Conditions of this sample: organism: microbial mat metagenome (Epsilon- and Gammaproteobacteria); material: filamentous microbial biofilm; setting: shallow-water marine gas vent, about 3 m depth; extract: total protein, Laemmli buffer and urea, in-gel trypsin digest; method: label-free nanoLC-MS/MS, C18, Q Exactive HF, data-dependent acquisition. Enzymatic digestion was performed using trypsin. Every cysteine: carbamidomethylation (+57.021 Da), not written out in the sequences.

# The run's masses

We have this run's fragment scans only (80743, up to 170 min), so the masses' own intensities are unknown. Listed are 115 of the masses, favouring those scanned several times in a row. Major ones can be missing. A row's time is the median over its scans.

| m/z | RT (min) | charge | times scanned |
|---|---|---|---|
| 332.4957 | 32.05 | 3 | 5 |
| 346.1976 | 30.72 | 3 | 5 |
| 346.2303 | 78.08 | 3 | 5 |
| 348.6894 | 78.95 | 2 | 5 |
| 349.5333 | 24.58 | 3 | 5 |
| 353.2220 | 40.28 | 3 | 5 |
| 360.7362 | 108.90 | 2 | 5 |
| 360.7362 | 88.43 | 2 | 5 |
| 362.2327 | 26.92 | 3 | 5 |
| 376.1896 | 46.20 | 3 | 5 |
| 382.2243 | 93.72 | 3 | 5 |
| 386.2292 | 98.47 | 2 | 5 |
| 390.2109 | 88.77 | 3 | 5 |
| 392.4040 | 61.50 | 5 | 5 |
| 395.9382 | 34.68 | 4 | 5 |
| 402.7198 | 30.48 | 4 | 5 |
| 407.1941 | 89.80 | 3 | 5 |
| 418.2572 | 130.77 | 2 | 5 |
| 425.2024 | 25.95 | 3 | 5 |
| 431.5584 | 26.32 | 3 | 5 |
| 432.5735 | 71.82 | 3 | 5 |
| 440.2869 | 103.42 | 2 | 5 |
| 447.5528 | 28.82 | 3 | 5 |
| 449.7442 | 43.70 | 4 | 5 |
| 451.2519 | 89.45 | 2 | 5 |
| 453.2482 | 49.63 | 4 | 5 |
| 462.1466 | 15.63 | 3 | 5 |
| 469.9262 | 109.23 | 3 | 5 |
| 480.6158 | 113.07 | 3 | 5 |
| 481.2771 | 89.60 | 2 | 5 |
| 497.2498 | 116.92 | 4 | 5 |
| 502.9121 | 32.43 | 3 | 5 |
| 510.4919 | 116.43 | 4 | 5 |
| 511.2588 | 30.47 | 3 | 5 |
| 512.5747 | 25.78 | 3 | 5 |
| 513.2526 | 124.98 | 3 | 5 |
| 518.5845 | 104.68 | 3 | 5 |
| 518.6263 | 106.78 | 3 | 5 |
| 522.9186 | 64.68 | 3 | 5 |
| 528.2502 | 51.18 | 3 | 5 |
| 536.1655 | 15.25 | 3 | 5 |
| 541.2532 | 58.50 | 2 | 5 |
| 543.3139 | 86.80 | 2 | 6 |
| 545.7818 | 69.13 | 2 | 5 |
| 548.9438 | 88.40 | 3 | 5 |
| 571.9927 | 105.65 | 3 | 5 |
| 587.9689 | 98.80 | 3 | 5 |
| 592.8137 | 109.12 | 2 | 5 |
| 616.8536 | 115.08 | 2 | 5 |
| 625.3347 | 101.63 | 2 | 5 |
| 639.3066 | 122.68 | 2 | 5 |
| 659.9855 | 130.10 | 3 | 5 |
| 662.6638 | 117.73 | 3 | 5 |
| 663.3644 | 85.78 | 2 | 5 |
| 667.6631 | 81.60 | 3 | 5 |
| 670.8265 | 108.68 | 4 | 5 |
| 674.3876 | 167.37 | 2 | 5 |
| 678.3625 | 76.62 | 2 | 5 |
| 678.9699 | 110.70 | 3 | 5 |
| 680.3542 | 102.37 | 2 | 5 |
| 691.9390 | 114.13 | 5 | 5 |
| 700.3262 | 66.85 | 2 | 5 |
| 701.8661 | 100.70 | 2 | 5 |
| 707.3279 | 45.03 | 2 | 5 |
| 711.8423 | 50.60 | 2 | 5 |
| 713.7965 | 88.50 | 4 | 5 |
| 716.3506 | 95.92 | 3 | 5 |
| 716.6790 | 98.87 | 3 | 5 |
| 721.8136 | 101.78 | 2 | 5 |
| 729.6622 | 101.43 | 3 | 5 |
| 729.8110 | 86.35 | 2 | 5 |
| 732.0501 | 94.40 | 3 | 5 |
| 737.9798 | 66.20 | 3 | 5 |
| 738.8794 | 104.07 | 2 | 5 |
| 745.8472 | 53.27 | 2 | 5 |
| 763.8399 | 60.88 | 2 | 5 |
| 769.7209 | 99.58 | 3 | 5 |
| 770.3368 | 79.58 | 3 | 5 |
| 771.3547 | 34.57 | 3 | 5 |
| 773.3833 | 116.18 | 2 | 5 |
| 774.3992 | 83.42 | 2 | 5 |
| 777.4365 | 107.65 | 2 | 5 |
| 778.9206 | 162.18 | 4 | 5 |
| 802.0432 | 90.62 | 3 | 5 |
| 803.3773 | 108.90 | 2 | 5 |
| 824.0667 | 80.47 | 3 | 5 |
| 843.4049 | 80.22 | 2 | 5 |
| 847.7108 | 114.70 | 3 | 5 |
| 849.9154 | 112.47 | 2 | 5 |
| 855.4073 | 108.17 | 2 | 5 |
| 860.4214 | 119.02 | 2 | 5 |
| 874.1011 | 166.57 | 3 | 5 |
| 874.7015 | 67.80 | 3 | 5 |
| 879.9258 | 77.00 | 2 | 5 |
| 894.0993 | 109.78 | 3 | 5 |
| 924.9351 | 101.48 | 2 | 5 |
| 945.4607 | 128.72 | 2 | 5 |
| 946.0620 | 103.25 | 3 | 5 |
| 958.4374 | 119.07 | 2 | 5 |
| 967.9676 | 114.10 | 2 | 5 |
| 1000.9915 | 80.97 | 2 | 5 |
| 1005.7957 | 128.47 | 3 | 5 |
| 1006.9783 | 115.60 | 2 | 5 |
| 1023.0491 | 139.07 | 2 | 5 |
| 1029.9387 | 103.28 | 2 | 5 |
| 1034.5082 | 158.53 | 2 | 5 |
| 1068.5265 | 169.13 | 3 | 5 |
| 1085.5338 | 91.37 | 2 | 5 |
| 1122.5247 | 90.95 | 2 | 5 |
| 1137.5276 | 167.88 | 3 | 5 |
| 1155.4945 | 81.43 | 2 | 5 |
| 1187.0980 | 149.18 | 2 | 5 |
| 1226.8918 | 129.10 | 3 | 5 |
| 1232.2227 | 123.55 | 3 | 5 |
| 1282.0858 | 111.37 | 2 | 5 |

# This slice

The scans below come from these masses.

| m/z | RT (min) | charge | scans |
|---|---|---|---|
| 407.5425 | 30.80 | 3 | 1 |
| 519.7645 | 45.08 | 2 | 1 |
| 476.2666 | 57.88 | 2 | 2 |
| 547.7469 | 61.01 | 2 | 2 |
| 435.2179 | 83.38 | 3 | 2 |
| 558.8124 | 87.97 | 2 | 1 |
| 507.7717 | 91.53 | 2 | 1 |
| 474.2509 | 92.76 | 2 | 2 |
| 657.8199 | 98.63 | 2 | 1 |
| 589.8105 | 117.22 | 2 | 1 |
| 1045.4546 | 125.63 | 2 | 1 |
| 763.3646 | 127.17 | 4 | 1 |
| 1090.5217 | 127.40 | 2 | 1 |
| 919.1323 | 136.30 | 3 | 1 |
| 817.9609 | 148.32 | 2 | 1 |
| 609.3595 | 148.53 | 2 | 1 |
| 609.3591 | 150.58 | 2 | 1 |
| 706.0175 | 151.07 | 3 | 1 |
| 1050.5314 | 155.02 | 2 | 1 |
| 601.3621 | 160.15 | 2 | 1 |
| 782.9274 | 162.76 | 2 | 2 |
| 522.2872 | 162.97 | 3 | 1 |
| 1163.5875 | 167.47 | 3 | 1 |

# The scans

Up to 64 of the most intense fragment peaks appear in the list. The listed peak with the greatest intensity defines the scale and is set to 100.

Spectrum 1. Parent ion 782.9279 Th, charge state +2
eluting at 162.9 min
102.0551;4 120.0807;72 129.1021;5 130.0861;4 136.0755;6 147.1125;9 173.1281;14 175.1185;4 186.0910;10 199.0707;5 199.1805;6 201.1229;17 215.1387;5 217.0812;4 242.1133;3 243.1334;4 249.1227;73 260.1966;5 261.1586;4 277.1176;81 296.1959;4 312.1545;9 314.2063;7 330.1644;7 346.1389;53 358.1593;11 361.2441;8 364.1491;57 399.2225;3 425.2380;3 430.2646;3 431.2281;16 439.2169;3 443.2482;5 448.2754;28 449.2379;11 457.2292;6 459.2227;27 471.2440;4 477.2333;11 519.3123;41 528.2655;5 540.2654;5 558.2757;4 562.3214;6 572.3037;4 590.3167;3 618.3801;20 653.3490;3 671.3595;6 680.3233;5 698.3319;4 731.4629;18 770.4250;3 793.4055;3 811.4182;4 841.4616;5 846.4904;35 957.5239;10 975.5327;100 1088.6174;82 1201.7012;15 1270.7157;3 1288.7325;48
Best candidate: no confident match

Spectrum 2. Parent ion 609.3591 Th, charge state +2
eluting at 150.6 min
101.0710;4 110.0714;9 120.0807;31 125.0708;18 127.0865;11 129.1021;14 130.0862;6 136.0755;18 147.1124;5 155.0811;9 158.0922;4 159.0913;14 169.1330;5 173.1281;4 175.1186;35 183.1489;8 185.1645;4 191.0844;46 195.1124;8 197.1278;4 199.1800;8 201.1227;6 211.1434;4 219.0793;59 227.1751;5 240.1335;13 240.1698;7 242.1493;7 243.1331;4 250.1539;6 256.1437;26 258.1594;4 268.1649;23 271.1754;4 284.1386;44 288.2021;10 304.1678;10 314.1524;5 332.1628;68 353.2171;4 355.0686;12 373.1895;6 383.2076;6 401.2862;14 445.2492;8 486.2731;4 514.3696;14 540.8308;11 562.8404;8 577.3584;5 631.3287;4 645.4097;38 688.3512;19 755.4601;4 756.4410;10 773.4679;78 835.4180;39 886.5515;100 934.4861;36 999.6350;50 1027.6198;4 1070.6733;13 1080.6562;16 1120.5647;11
Best candidate: M[Oxidation]ALLQMLLIR (99%)
Peak labels:
101.0710 → immonium Q
155.0811 → b2-CH4SO
158.0922 → y1-NH3
175.1186 → y1
191.0844 → a2
199.1800 → LL-CO internal
219.0793 → b2
227.1751 → LL internal
242.1493 → LQ internal
268.1649 → b3-CH4SO
271.1754 → y2-NH3
288.2021 → y2
304.1678 → a3
314.1524 → b3-H2O
332.1628 → b3
373.1895 → LQM internal
401.2862 → y3
445.2492 → b4
486.2731 → LLQM internal
514.3696 → y4
577.3584 → precursor-CH4SO²⁺
645.4097 → y5
756.4410 → y6-NH3
773.4679 → y6
886.5515 → y7
999.6350 → y8
1070.6733 → y9

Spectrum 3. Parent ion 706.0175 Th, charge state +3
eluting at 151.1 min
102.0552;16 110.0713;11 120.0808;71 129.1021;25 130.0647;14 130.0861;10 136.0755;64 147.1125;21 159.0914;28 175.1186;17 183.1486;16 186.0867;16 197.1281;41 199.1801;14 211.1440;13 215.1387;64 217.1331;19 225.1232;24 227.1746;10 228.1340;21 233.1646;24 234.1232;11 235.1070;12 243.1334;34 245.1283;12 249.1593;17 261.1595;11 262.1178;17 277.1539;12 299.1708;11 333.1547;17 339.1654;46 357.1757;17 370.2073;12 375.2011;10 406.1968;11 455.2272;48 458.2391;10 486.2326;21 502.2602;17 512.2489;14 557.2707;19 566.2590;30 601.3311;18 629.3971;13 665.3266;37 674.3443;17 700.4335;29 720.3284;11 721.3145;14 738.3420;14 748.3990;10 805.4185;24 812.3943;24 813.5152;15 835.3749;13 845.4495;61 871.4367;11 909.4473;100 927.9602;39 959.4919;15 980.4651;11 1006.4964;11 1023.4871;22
Best candidate: ELNFAYLEINPFVM[Oxidation]QGSK (99%)
Peak labels:
102.0552 → a1
120.0808 → immonium F
129.1021 → y1-H2O
130.0861 → y1-NH3
136.0755 → immonium Y
147.1125 → y1
186.0867 → QG internal
215.1387 → a2
217.1331 → PF-CO internal
225.1232 → b2-H2O
228.1340 → LN internal
234.1232 → NF-CO internal
235.1070 → AY internal
243.1334 → b2
245.1283 → PF internal
249.1593 → YL-CO internal
262.1178 → NF internal
277.1539 → YL internal
333.1547 → NFA internal
339.1654 → b3-H2O
357.1757 → b3
375.2011 → LNF internal
406.1968 → YLE internal
455.2272 → y8²⁺
458.2391 → NPFV internal
486.2326 → b4-H2O
502.2602 → y5-CH4SO
512.2489 → y9²⁺
557.2707 → b5-H2O
566.2590 → y5
601.3311 → y6-CH4SO
665.3266 → y6
720.3284 → b6-H2O
721.3145 → b6-NH3
738.3420 → b6
748.3990 → y7-CH4SO
812.3943 → y7
845.4495 → y8-CH4SO
871.4367 → y15-H2O²⁺
909.4473 → y8
959.4919 → y9-CH4SO
980.4651 → b8
1023.4871 → y9

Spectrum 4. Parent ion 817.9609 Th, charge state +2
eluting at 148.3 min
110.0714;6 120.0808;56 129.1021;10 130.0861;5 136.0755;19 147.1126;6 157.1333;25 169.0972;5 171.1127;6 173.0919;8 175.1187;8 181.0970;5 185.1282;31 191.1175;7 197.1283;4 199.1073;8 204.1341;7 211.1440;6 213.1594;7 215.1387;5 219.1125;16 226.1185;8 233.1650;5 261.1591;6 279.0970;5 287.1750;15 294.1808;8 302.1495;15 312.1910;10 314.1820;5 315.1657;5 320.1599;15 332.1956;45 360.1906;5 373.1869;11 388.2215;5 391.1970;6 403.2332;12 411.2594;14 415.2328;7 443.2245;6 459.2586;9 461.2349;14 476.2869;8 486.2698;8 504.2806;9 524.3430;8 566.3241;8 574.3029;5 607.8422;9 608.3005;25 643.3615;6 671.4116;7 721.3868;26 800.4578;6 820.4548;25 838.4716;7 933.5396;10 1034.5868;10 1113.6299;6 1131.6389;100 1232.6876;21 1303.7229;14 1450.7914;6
Best candidate: ALFATPTIVLFEQGK (99%)
Peak labels:
120.0808 → immonium F
129.1021 → y1-H2O
130.0861 → y1-NH3
147.1126 → y1
157.1333 → a2
171.1127 → TP-CO internal
173.0919 → AT internal
181.0970 → TP-H2O internal
185.1282 → b2
191.1175 → FA-CO internal
197.1283 → TI-H2O internal
199.1073 → TP internal
204.1341 → y2
213.1594 → IV internal
215.1387 → TI internal
219.1125 → FA internal
233.1650 → LF-CO internal
261.1591 → LF internal
294.1808 → PTI-H2O internal
302.1495 → FAT-H2O internal
312.1910 → PTI internal
314.1820 → b3-H2O
315.1657 → y3-NH3
320.1599 → FAT internal
332.1956 → b3
403.2332 → b4
411.2594 → PTIV internal
443.2245 → y4-H2O
461.2349 → y4
476.2869 → a5
486.2698 → b5-H2O
504.2806 → b5
524.3430 → PTIVL internal
566.3241 → y10²⁺
607.8422 → y11-H2O²⁺
608.3005 → y5
643.3615 → y12-H2O²⁺
671.4116 → PTIVLF internal
721.3868 → y6
820.4548 → y7
933.5396 → y8
1034.5868 → y9
1113.6299 → y10-H2O
1131.6389 → y10
1232.6876 → y11
1303.7229 → b12
1450.7914 → y13

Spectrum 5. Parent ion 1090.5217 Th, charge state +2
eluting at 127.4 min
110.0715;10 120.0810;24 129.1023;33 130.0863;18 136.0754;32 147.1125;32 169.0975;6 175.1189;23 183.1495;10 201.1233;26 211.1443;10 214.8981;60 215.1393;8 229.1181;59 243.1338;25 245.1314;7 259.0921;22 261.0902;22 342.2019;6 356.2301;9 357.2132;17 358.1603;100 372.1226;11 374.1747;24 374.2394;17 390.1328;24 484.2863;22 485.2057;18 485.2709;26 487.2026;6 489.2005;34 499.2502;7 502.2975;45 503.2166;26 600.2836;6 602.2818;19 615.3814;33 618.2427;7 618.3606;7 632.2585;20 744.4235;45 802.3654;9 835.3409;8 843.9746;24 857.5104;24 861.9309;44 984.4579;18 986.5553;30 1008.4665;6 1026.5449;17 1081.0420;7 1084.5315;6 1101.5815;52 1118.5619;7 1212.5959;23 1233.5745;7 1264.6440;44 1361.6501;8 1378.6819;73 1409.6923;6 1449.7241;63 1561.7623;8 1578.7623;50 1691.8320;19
Best candidate: none found

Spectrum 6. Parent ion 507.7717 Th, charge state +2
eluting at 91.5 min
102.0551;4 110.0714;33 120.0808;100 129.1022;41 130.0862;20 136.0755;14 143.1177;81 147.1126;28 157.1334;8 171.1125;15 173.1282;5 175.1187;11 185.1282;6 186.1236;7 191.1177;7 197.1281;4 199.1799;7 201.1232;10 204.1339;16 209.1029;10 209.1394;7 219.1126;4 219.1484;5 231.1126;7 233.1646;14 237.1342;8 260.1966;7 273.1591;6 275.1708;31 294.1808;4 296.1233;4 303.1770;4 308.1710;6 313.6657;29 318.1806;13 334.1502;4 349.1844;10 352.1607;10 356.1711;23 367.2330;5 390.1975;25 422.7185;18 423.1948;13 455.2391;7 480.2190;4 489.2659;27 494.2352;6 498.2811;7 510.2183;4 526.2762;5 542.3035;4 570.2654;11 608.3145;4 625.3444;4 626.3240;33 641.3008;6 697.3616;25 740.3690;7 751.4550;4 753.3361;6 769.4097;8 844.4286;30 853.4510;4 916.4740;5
Best candidate: GIFAHVDAGK (99%)
Peak labels:
110.0714 → immonium H
120.0808 → immonium F
129.1022 → y1-H2O
130.0862 → y1-NH3
143.1177 → a2
147.1126 → y1
171.1125 → b2
186.1236 → y2-H2O
191.1177 → FA-CO internal
204.1339 → y2
209.1029 → AH internal
209.1394 → HV-CO internal
219.1126 → FA internal
237.1342 → HV internal
275.1708 → y3
308.1710 → AHV internal
313.6657 → y6²⁺
318.1806 → b3
349.1844 → y7²⁺
352.1607 → HVD internal
356.1711 → FAH internal
390.1975 → y4
422.7185 → y8²⁺
423.1948 → AHVD internal
455.2391 → FAHV internal
489.2659 → y5
498.2811 → a5
526.2762 → b5
608.3145 → y6-H2O
625.3444 → b6
626.3240 → y6
697.3616 → y7
740.3690 → b7
844.4286 → y8

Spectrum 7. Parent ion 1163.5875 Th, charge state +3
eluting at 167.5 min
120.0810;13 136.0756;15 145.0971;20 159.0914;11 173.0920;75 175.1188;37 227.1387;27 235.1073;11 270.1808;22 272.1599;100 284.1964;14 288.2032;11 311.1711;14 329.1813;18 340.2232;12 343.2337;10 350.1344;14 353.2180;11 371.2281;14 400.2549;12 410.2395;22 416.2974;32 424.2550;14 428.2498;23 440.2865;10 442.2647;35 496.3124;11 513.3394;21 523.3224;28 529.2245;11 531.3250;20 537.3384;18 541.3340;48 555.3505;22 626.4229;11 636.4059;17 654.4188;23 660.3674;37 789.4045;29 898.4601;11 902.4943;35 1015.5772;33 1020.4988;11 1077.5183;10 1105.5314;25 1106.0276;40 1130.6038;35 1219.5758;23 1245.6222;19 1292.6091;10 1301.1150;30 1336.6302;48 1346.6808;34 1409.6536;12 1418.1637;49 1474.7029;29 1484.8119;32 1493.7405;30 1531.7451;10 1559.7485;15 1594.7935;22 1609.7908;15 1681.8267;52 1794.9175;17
Best candidate: TAVVGLLYAYDLGNEDISTFTDDILEEDKIR (99%)
Peak labels:
120.0810 → immonium F
136.0756 → immonium Y
145.0971 → a2
173.0920 → b2
175.1188 → y1
235.1073 → YA internal
270.1808 → AVV internal
272.1599 → b3
284.1964 → GLL internal
288.2032 → y2
343.2337 → a4
350.1344 → AYD internal
353.2180 → b4-H2O
371.2281 → b4
400.2549 → a5
410.2395 → b5-H2O
416.2974 → y3
428.2498 → b5
513.3394 → a6
523.3224 → b6-H2O
531.3250 → y4
541.3340 → b6
626.4229 → a7
636.4059 → b7-H2O
654.4188 → b7
660.3674 → y5
789.4045 → y6
902.4943 → y7
1015.5772 → y8
1105.5314 → y19²⁺
1106.0276 → y19²⁺ isotope
1130.6038 → y9
1219.5758 → y21²⁺
1245.6222 → y10
1292.6091 → y22-NH3²⁺
1301.1150 → y22²⁺
1336.6302 → y23²⁺
1346.6808 → y11
1409.6536 → y24-NH3²⁺
1418.1637 → y24²⁺
1474.7029 → y25²⁺
1493.7405 → y12
1559.7485 → y27²⁺
1594.7935 → y13
1681.8267 → y14
1794.9175 → y15

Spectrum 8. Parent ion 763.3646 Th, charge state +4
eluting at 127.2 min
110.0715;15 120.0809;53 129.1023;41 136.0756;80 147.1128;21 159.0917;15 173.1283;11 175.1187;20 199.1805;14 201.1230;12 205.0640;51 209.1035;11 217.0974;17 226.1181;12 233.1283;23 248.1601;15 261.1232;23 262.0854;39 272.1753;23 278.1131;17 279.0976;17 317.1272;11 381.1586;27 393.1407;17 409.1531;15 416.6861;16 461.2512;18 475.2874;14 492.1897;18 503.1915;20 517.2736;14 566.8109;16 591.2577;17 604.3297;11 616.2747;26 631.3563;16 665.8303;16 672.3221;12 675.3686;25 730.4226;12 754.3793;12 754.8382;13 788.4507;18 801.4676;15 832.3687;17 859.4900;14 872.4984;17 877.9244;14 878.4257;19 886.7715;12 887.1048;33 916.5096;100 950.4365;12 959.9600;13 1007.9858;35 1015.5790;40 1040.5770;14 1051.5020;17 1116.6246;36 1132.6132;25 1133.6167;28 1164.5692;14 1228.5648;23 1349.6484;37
Best candidate: CGVDALFSVSPYYNKPSQEGLYQHYK (55%) / CGVDAIFSVSPYYNKPSQEGLYQHYK (15%) / CGVDAIFSVSPYYNKPSQEGIYQHYK (15%)
The sequence fits with Ile and with Leu.
Peak labels for the first candidate:
110.0715 → immonium H
120.0809 → immonium F
129.1023 → y1-H2O
136.0756 → immonium Y
147.1128 → y1
317.1272 → b3
503.1915 → b5
616.2747 → b6
672.3221 → y16³⁺
832.3687 → b8-H2O
877.9244 → y14²⁺
878.4257 → y14²⁺ isotope
1007.9858 → y16²⁺
1051.5020 → y17²⁺
1349.6484 → y11

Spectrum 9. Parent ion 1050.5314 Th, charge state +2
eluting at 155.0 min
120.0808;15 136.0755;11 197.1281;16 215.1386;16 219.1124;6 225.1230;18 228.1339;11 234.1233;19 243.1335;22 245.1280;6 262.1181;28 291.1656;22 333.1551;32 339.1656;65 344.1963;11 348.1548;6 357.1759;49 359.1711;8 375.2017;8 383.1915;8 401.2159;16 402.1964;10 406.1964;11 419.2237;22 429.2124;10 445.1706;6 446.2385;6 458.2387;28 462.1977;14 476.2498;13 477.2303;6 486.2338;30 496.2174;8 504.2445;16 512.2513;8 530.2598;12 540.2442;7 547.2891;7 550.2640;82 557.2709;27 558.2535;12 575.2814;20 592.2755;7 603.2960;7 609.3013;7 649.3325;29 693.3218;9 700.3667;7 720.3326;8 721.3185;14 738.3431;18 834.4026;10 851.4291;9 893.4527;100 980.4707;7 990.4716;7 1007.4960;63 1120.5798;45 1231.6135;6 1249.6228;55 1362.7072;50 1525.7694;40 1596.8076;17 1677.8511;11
Relative to scan 3, this peptide measures about 15.98 Da lighter. Shared peaks include scan 3's b2, b3, b6 and b8. Shifted by that mass: that scan's y5 to 550.2640, y6 to 649.3325, y8 to 893.4527, y9 to 1007.4960.
Best candidate: ELNFAYLEINPFVMQGSK (99%)
Peak labels:
120.0808 → immonium F
136.0755 → immonium Y
215.1386 → a2
219.1124 → FA internal
225.1230 → b2-H2O
228.1339 → LN internal
234.1233 → NF-CO internal
243.1335 → b2
245.1280 → PF internal
262.1181 → NF internal
291.1656 → y3
333.1551 → NFA internal
339.1656 → b3-H2O
344.1963 → PFV internal
357.1759 → b3
359.1711 → NPF internal
375.2017 → LNF internal
401.2159 → y4-H2O
402.1964 → y4-NH3
406.1964 → YLE internal
419.2237 → y4
446.2385 → LNFA internal
458.2387 → NPFV internal
476.2498 → a4
477.2303 → AYLE internal
486.2338 → b4-H2O
496.2174 → NFAY internal
504.2445 → b4
547.2891 → a5
550.2640 → y5
557.2709 → b5-H2O
558.2535 → b5-NH3
575.2814 → b5
603.2960 → PFVMQ internal
649.3325 → y6
720.3326 → b6-H2O
721.3185 → b6-NH3
738.3431 → b6
834.4026 → b7-NH3
851.4291 → b7
893.4527 → y8
980.4707 → b8
990.4716 → y9-NH3
1007.4960 → y9
1120.5798 → y10
1231.6135 → y11-H2O
1249.6228 → y11
1362.7072 → y12
1525.7694 → y13
1596.8076 → y14

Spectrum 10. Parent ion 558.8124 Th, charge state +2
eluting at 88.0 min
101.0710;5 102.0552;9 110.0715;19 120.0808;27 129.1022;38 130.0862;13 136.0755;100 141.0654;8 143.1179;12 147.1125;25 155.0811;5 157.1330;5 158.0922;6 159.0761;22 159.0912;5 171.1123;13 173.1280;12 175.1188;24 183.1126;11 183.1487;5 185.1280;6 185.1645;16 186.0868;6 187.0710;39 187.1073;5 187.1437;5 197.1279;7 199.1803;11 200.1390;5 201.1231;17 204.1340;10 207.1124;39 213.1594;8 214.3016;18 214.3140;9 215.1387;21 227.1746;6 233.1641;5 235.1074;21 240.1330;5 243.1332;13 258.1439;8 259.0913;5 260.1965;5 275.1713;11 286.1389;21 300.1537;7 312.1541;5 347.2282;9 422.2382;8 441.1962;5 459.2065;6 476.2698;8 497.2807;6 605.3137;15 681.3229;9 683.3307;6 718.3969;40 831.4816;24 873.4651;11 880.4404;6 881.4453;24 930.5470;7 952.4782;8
Best candidate: GEVIIEESLK (99%)
Peak labels:
102.0552 → immonium E
129.1022 → y1-H2O
130.0862 → y1-NH3
147.1125 → y1
159.0761 → a2
187.0710 → b2
258.1439 → a3
260.1965 → y2
286.1389 → b3
347.2282 → y3
459.2065 → IEES internal
476.2698 → y4
605.3137 → y5
718.3969 → y6
831.4816 → y7
930.5470 → y8

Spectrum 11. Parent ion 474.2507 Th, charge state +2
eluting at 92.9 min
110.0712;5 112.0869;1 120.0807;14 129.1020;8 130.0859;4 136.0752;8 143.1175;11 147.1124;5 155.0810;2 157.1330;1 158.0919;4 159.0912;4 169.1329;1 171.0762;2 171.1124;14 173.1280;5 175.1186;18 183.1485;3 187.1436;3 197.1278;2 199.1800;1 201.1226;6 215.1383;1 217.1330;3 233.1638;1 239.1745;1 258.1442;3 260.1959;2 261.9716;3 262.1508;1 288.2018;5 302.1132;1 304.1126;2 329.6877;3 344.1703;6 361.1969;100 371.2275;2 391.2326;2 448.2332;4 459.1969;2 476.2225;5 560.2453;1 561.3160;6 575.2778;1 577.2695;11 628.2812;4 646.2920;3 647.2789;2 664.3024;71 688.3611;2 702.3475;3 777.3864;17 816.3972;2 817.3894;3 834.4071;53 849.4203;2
Best candidate: LGISTDWR (99%)
Peak labels:
112.0869 → immonium R-NH3
143.1175 → a2
158.0919 → y1-NH3
159.0912 → immonium W
171.1124 → b2
173.1280 → IS-CO internal
175.1186 → y1
201.1226 → IS internal
258.1442 → GIS internal
302.1132 → DW internal
304.1126 → STD internal
344.1703 → y2-NH3
361.1969 → y2
371.2275 → b4
459.1969 → y3-NH3
476.2225 → y3
560.2453 → y4-NH3
577.2695 → y4
646.2920 → y5-H2O
647.2789 → y5-NH3
664.3024 → y5
777.3864 → y6
816.3972 → y7-H2O
834.4071 → y7

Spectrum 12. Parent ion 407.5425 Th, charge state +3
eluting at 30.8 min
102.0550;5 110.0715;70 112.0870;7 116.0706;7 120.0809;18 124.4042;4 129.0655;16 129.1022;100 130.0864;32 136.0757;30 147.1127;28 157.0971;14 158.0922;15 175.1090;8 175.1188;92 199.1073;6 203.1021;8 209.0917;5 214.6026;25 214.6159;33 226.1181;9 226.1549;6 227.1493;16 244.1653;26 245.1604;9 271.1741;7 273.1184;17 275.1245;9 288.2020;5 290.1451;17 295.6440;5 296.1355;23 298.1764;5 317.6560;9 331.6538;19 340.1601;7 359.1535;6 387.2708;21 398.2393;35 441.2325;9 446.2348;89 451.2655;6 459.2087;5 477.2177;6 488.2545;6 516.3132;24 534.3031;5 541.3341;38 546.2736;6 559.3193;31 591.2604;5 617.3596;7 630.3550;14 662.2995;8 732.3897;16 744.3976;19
Best candidate: TTHHNALGVDR (99%)
Peak labels:
110.0715 → immonium H
112.0870 → immonium R-NH3
129.1022 → GV-CO internal
157.0971 → GV internal
158.0922 → y1-NH3
175.1090 → a2
175.1188 → y1
203.1021 → b2
214.6159 → y4-H2O²⁺
273.1184 → y2-NH3
275.1245 → HH internal
290.1451 → y2
296.1355 → b5²⁺
331.6538 → b6²⁺
340.1601 → b3
441.2325 → y8²⁺
446.2348 → y4
459.2087 → b4-H2O
477.2177 → b4
559.3193 → y5
591.2604 → b5
630.3550 → y6
662.2995 → b6
744.3976 → y7

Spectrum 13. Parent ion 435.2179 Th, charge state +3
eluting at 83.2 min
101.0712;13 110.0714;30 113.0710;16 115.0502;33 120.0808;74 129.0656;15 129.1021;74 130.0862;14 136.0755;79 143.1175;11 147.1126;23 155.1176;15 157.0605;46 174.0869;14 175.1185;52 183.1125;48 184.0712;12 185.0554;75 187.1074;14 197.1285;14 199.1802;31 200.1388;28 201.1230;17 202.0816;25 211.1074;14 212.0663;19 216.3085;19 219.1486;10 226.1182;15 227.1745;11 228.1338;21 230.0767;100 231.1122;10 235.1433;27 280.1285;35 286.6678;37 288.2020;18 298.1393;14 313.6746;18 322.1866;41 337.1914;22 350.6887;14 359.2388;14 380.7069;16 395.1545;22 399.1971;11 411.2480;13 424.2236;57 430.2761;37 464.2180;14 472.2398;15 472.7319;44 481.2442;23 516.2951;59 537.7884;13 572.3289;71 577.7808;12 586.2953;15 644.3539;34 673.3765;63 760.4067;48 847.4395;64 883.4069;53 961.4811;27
Best candidate: NN[Deamidated]LNSSTHIRF (60%) / N[Deamidated]NLNSSTHIRF (40%)
The site of the modification is ambiguous.
Peak labels for the first candidate:
110.0714 → immonium H
120.0808 → immonium F
200.1388 → LN-CO internal
202.0816 → a2
212.0663 → b2-H2O
228.1338 → LN internal
230.0767 → b2
286.6678 → y4²⁺
322.1866 → y2
337.1914 → y5²⁺
380.7069 → y6²⁺
424.2236 → y7²⁺
472.2398 → y8-H2O²⁺
472.7319 → y8-NH3²⁺
481.2442 → y8²⁺
537.7884 → y9²⁺
572.3289 → y4
586.2953 → y10-H2O²⁺
673.3765 → y5
760.4067 → y6
847.4395 → y7
961.4811 → y8

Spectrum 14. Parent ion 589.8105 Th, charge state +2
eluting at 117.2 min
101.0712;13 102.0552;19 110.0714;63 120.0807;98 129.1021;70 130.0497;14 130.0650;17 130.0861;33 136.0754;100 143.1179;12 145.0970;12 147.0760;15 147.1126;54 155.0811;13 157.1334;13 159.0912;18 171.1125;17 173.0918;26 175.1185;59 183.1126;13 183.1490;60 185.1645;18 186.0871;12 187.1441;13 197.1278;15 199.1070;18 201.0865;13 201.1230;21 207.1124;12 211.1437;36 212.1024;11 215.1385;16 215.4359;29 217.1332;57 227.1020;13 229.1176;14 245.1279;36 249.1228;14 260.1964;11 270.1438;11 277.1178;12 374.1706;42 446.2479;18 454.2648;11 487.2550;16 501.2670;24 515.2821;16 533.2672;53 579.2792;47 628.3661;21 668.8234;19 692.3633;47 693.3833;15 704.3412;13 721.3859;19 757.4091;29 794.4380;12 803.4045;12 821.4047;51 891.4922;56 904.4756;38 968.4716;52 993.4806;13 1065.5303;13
Best candidate: LPFEIGEM[Oxidation]VK (99%)
Peak labels:
102.0552 → immonium E
120.0807 → immonium F
129.1021 → y1-H2O
130.0861 → y1-NH3
147.1126 → y1
183.1490 → a2
211.1437 → b2
374.1706 → PFE internal
487.2550 → b4
501.2670 → y9-CH4SO²⁺
515.2821 → y5-CH4SO
533.2672 → y9²⁺
579.2792 → y5
628.3661 → y6-CH4SO
692.3633 → y6
757.4091 → y7-CH4SO
821.4047 → y7
904.4756 → y8-CH4SO
968.4716 → y8
1065.5303 → y9

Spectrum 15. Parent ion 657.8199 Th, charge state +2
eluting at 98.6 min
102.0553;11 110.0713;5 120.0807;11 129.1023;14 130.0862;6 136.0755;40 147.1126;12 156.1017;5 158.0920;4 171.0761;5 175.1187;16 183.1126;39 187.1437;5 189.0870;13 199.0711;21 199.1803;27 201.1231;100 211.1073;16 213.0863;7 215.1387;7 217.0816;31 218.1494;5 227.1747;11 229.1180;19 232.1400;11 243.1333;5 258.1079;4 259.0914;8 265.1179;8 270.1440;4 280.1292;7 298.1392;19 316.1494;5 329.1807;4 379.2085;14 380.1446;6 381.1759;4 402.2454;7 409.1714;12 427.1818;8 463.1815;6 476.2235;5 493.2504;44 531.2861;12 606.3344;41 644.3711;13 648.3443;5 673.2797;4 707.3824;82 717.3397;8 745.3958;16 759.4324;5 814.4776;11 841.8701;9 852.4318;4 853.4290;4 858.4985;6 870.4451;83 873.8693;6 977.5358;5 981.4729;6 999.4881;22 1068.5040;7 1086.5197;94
Best candidate: EVSEYTINFGR (99%)
Peak labels:
102.0553 → a1
120.0807 → immonium F
136.0755 → immonium Y
158.0920 → y1-NH3
175.1187 → y1
187.1437 → TI-CO internal
189.0870 → SE-CO internal
199.0711 → SE-H2O internal
201.1231 → a2
211.1073 → b2-H2O
215.1387 → TI internal
217.0816 → SE internal
229.1180 → b2
232.1400 → y2
265.1179 → YT internal
298.1392 → b3-H2O
316.1494 → b3
329.1807 → TIN internal
379.2085 → y3
380.1446 → SEY internal
427.1818 → b4-H2O
476.2235 → y4-NH3
493.2504 → y4
606.3344 → y5
707.3824 → y6
852.4318 → y7-H2O
853.4290 → y7-H2O isotope
870.4451 → y7
981.4729 → y8-H2O
999.4881 → y8
1068.5040 → y9-H2O
1086.5197 → y9

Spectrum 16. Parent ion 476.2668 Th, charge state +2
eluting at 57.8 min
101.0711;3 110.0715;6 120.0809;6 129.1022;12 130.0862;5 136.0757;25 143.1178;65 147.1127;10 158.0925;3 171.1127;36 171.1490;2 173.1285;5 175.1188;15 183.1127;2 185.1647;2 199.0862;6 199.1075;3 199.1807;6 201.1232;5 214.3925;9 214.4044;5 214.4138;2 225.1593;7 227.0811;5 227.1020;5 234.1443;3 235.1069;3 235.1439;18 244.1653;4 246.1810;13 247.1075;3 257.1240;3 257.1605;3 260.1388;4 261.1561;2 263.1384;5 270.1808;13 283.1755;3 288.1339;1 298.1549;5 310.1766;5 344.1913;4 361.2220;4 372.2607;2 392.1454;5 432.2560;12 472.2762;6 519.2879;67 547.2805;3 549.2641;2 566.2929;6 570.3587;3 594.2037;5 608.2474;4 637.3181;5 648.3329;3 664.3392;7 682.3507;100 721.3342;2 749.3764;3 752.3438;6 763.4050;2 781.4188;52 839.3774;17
Best candidate: GIVYSASVR (99%)
Peak labels:
136.0757 → immonium Y
143.1178 → a2
158.0925 → y1-NH3
171.1127 → b2
175.1188 → y1
235.1439 → VY-CO internal
257.1605 → y2-NH3
263.1384 → VY internal
270.1808 → b3
344.1913 → y3-NH3
361.2220 → y3
432.2560 → y4
519.2879 → y5
664.3392 → y6-H2O
682.3507 → y6
763.4050 → y7-H2O
781.4188 → y7

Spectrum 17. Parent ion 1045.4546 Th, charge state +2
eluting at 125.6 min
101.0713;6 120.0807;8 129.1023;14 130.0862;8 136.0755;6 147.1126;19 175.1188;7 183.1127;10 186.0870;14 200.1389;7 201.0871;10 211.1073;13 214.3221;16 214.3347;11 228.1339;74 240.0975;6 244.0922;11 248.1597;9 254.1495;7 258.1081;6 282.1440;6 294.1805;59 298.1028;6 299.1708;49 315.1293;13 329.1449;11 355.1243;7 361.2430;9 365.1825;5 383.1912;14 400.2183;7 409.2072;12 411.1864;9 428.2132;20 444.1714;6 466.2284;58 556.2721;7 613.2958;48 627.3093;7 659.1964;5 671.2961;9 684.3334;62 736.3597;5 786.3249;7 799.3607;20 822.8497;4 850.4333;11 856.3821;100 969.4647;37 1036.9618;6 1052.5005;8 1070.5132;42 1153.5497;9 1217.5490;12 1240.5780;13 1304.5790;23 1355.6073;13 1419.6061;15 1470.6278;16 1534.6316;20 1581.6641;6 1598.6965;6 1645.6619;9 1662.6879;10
Best candidate: LNAEQDDSM[Oxidation]TLGDAFGDFK (99%)
Peak labels:
101.0713 → immonium Q
120.0807 → immonium F
129.1023 → y1-H2O
130.0862 → y1-NH3
147.1126 → y1
186.0870 → NA internal
200.1389 → a2
201.0871 → AE internal
211.1073 → b2-NH3
228.1339 → b2
240.0975 → EQ-H2O internal
244.0922 → QD internal
258.1081 → EQ internal
282.1440 → b3-NH3
294.1805 → y2
299.1708 → b3
315.1293 → NAE internal
329.1449 → AEQ internal
400.2183 → a4
409.2072 → y3
411.1864 → b4-NH3
428.2132 → b4
444.1714 → AEQD internal
466.2284 → y4
556.2721 → b5
613.2958 → y5
671.2961 → b6
684.3334 → y6
786.3249 → b7
799.3607 → y7
822.8497 → y15-H2O²⁺
856.3821 → y8
969.4647 → y9
1052.5005 → y10-H2O
1070.5132 → y10
1153.5497 → y11-CH4SO
1217.5490 → y11
1240.5780 → y12-CH4SO
1304.5790 → y12
1355.6073 → y13-CH4SO
1419.6061 → y13
1470.6278 → y14-CH4SO
1534.6316 → y14
1598.6965 → y15-CH4SO
1645.6619 → y15-NH3
1662.6879 → y15

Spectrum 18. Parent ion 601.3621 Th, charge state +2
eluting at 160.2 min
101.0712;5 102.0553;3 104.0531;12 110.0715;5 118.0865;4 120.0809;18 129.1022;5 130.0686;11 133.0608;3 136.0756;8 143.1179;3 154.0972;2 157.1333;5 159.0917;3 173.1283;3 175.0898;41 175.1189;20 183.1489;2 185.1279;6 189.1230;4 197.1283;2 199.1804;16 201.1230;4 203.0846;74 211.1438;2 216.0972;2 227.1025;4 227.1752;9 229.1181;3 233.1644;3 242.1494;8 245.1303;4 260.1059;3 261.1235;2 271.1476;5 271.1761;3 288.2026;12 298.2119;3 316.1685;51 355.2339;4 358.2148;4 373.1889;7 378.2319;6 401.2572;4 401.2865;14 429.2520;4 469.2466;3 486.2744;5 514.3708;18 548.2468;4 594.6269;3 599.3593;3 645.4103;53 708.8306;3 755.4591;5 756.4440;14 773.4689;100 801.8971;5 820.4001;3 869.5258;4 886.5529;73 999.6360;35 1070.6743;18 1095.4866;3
Against scan 2, the neutral mass is about 15.99 Da lighter. Recurring here: scan 2's y2, y3, y4, y5, y6, y7, y8 and y9. Shifted by that mass: that scan's b2 to 203.0846, b3 to 316.1685, b4 to 429.2520.
Best candidate: MALLQMLLIR (99%)
Peak labels:
101.0712 → immonium Q
104.0531 → immonium M
157.1333 → AL-CO internal
175.0898 → a2
175.1189 → y1
185.1279 → AL internal
199.1804 → LL-CO internal
203.0846 → b2
227.1752 → LL internal
242.1494 → LQ internal
245.1303 → ML internal
260.1059 → QM internal
271.1761 → y2-NH3
288.2026 → y2
298.2119 → ALL internal
316.1685 → b3
355.2339 → LLQ internal
358.2148 → MLL internal
373.1889 → LQM internal
401.2572 → a4
401.2865 → y3
429.2520 → b4
486.2744 → LLQM internal
514.3708 → y4
645.4103 → y5
756.4440 → y6-NH3
773.4689 → y6
869.5258 → y7-NH3
886.5529 → y7
999.6360 → y8
1070.6743 → y9

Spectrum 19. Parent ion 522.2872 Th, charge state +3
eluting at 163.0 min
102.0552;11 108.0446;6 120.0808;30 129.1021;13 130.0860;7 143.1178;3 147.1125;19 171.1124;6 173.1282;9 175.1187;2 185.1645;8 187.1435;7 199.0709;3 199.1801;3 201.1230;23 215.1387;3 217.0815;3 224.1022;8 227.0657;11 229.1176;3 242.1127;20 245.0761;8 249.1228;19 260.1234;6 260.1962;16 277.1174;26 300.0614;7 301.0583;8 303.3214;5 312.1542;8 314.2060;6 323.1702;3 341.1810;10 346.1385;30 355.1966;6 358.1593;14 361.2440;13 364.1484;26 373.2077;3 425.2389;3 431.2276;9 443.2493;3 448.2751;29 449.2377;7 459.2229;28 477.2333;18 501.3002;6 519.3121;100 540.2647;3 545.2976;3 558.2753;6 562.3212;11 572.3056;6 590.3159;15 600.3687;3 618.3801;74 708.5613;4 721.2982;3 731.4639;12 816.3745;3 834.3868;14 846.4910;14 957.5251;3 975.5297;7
Best candidate: no peptide assigned

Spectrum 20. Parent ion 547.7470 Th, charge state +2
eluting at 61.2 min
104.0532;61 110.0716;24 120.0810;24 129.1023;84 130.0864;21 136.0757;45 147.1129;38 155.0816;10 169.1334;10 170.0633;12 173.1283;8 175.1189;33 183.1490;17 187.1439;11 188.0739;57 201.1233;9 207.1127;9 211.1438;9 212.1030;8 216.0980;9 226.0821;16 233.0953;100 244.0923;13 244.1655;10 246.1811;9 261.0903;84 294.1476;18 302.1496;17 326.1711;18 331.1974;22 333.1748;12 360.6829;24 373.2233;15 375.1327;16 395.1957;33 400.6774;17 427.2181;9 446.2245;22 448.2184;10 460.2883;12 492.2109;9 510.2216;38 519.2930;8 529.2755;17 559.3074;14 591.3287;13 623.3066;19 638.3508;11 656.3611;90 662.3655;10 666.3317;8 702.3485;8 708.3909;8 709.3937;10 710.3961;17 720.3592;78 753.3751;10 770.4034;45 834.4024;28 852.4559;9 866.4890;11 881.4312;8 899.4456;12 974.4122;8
Best candidate: no peptide assigned

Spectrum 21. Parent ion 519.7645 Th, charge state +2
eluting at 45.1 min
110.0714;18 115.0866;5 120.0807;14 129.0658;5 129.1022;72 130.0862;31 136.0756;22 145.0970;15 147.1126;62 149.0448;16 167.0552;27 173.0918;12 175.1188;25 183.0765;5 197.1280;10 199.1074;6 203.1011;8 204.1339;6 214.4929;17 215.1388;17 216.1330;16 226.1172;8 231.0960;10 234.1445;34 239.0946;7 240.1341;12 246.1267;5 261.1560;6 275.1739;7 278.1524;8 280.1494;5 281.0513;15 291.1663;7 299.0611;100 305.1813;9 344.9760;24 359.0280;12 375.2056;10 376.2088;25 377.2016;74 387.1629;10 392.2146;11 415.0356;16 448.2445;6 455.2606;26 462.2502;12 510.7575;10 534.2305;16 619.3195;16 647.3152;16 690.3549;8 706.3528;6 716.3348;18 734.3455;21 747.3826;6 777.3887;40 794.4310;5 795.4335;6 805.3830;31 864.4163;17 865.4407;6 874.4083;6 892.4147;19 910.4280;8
Best candidate: DRDFISASK (98%)
Peak labels:
120.0807 → immonium F
129.1022 → y1-H2O
130.0862 → y1-NH3
147.1126 → y1
216.1330 → y2-H2O
234.1445 → y2
305.1813 → y3
387.1629 → b3
392.2146 → y4
462.2502 → y8²⁺
510.7575 → precursor-H2O²⁺
534.2305 → b4
619.3195 → a5
647.3152 → b5
706.3528 → a6
716.3348 → b6-H2O
734.3455 → b6
777.3887 → a7
805.3830 → b7
864.4163 → a8
874.4083 → b8-H2O
892.4147 → b8

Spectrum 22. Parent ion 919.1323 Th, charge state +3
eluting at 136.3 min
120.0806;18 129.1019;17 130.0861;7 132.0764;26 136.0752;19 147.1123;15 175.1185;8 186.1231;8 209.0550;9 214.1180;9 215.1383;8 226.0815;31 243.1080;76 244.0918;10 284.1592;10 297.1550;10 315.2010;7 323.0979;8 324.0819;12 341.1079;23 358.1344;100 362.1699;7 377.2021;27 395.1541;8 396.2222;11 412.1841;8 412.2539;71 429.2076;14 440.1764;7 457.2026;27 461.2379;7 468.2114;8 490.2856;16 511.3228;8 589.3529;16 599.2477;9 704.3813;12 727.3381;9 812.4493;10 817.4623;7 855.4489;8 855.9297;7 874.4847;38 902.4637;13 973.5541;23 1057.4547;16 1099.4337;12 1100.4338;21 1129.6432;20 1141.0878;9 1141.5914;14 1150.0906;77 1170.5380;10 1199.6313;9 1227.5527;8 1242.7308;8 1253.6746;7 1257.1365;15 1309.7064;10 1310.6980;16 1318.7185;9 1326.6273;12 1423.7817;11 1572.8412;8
Best candidate: NQDVPTYVEHGSADIGVVGLDVITEK (99%)
Peak labels:
129.1019 → y1-H2O
130.0861 → y1-NH3
136.0752 → immonium Y
147.1123 → y1
215.1383 → IT internal
226.0815 → b2-NH3
243.1080 → b2
244.0918 → QD internal
341.1079 → b3-NH3
358.1344 → b3
362.1699 → PTY internal
377.2021 → y3
429.2076 → a4
440.1764 → b4-NH3
457.2026 → b4
461.2379 → VPTY internal
490.2856 → y4
589.3529 → y5
704.3813 → y6
727.3381 → PTYVEH internal
817.4623 → y7
855.4489 → y17²⁺
874.4847 → y8
973.5541 → y9
1129.6432 → y11
1141.0878 → y22-H2O²⁺
1141.5914 → y22-H2O²⁺ isotope
1150.0906 → y22²⁺
1199.6313 → y23²⁺
1242.7308 → y12
1257.1365 → y24²⁺
1572.8412 → y16

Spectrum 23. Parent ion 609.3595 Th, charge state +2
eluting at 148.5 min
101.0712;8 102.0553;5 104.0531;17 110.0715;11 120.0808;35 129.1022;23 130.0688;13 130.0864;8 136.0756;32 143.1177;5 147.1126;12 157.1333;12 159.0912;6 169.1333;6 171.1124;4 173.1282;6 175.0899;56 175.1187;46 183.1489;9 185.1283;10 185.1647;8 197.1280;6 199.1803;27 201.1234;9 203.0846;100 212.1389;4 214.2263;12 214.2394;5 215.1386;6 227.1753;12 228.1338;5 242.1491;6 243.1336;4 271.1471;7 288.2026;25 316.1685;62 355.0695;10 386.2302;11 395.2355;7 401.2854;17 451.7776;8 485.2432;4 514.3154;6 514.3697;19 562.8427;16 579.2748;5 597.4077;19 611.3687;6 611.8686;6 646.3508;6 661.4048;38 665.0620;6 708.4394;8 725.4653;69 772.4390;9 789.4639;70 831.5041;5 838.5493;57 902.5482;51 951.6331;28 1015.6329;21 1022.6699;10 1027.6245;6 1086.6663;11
The same precursor as scan 2, but 2 min earlier. A modification may sit on another residue here, which would move the fragments between the two sites. The peaks in common include scan 2's y1, y2, y3 and y4.
Best candidate: MALLQM[Oxidation]LLIR (99%)
Peak labels:
101.0712 → immonium Q
104.0531 → immonium M
157.1333 → AL-CO internal
175.0899 → a2
175.1187 → y1
185.1283 → AL internal
199.1803 → LL-CO internal
203.0846 → b2
227.1753 → LL internal
242.1491 → LQ internal
288.2026 → y2
316.1685 → b3
395.2355 → y6²⁺
401.2854 → y3
451.7776 → y7²⁺
514.3697 → y4
597.4077 → y5-CH4SO
661.4048 → y5
725.4653 → y6-CH4SO
772.4390 → y6-NH3
789.4639 → y6
838.5493 → y7-CH4SO
902.5482 → y7
951.6331 → y8-CH4SO
1015.6329 → y8
1022.6699 → y9-CH4SO
1086.6663 → y9

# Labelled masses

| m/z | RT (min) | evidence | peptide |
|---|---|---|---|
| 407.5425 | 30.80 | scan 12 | TTHHNALGVDR |
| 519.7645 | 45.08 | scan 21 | DRDFISASK |
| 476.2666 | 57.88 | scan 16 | GIVYSASVR |
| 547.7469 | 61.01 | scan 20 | no label |
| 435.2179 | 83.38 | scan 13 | NN[Deamidated]LNSSTHIRF (site uncertain) |
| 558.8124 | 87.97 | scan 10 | GEVIIEESLK |
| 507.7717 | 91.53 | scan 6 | GIFAHVDAGK |
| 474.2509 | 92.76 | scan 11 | LGISTDWR |
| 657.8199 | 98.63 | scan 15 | EVSEYTINFGR |
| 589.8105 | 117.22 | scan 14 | LPFEIGEM[Oxidation]VK |
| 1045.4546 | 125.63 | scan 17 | LNAEQDDSM[Oxidation]TLGDAFGDFK |
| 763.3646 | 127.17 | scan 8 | CGVDALFSVSPYYNKPSQEGLYQHYK (I or L uncertain) |
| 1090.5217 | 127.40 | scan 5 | no label |
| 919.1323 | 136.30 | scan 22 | NQDVPTYVEHGSADIGVVGLDVITEK |
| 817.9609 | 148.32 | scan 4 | ALFATPTIVLFEQGK |
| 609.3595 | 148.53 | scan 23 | MALLQM[Oxidation]LLIR |
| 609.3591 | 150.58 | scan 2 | M[Oxidation]ALLQMLLIR |
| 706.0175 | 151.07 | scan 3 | ELNFAYLEINPFVM[Oxidation]QGSK |
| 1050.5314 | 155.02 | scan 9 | ELNFAYLEINPFVMQGSK |
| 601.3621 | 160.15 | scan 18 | MALLQMLLIR |
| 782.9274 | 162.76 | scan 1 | no label |
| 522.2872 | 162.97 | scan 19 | no label |
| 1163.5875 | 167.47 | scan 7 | TAVVGLLYAYDLGNEDISTFTDDILEEDKIR |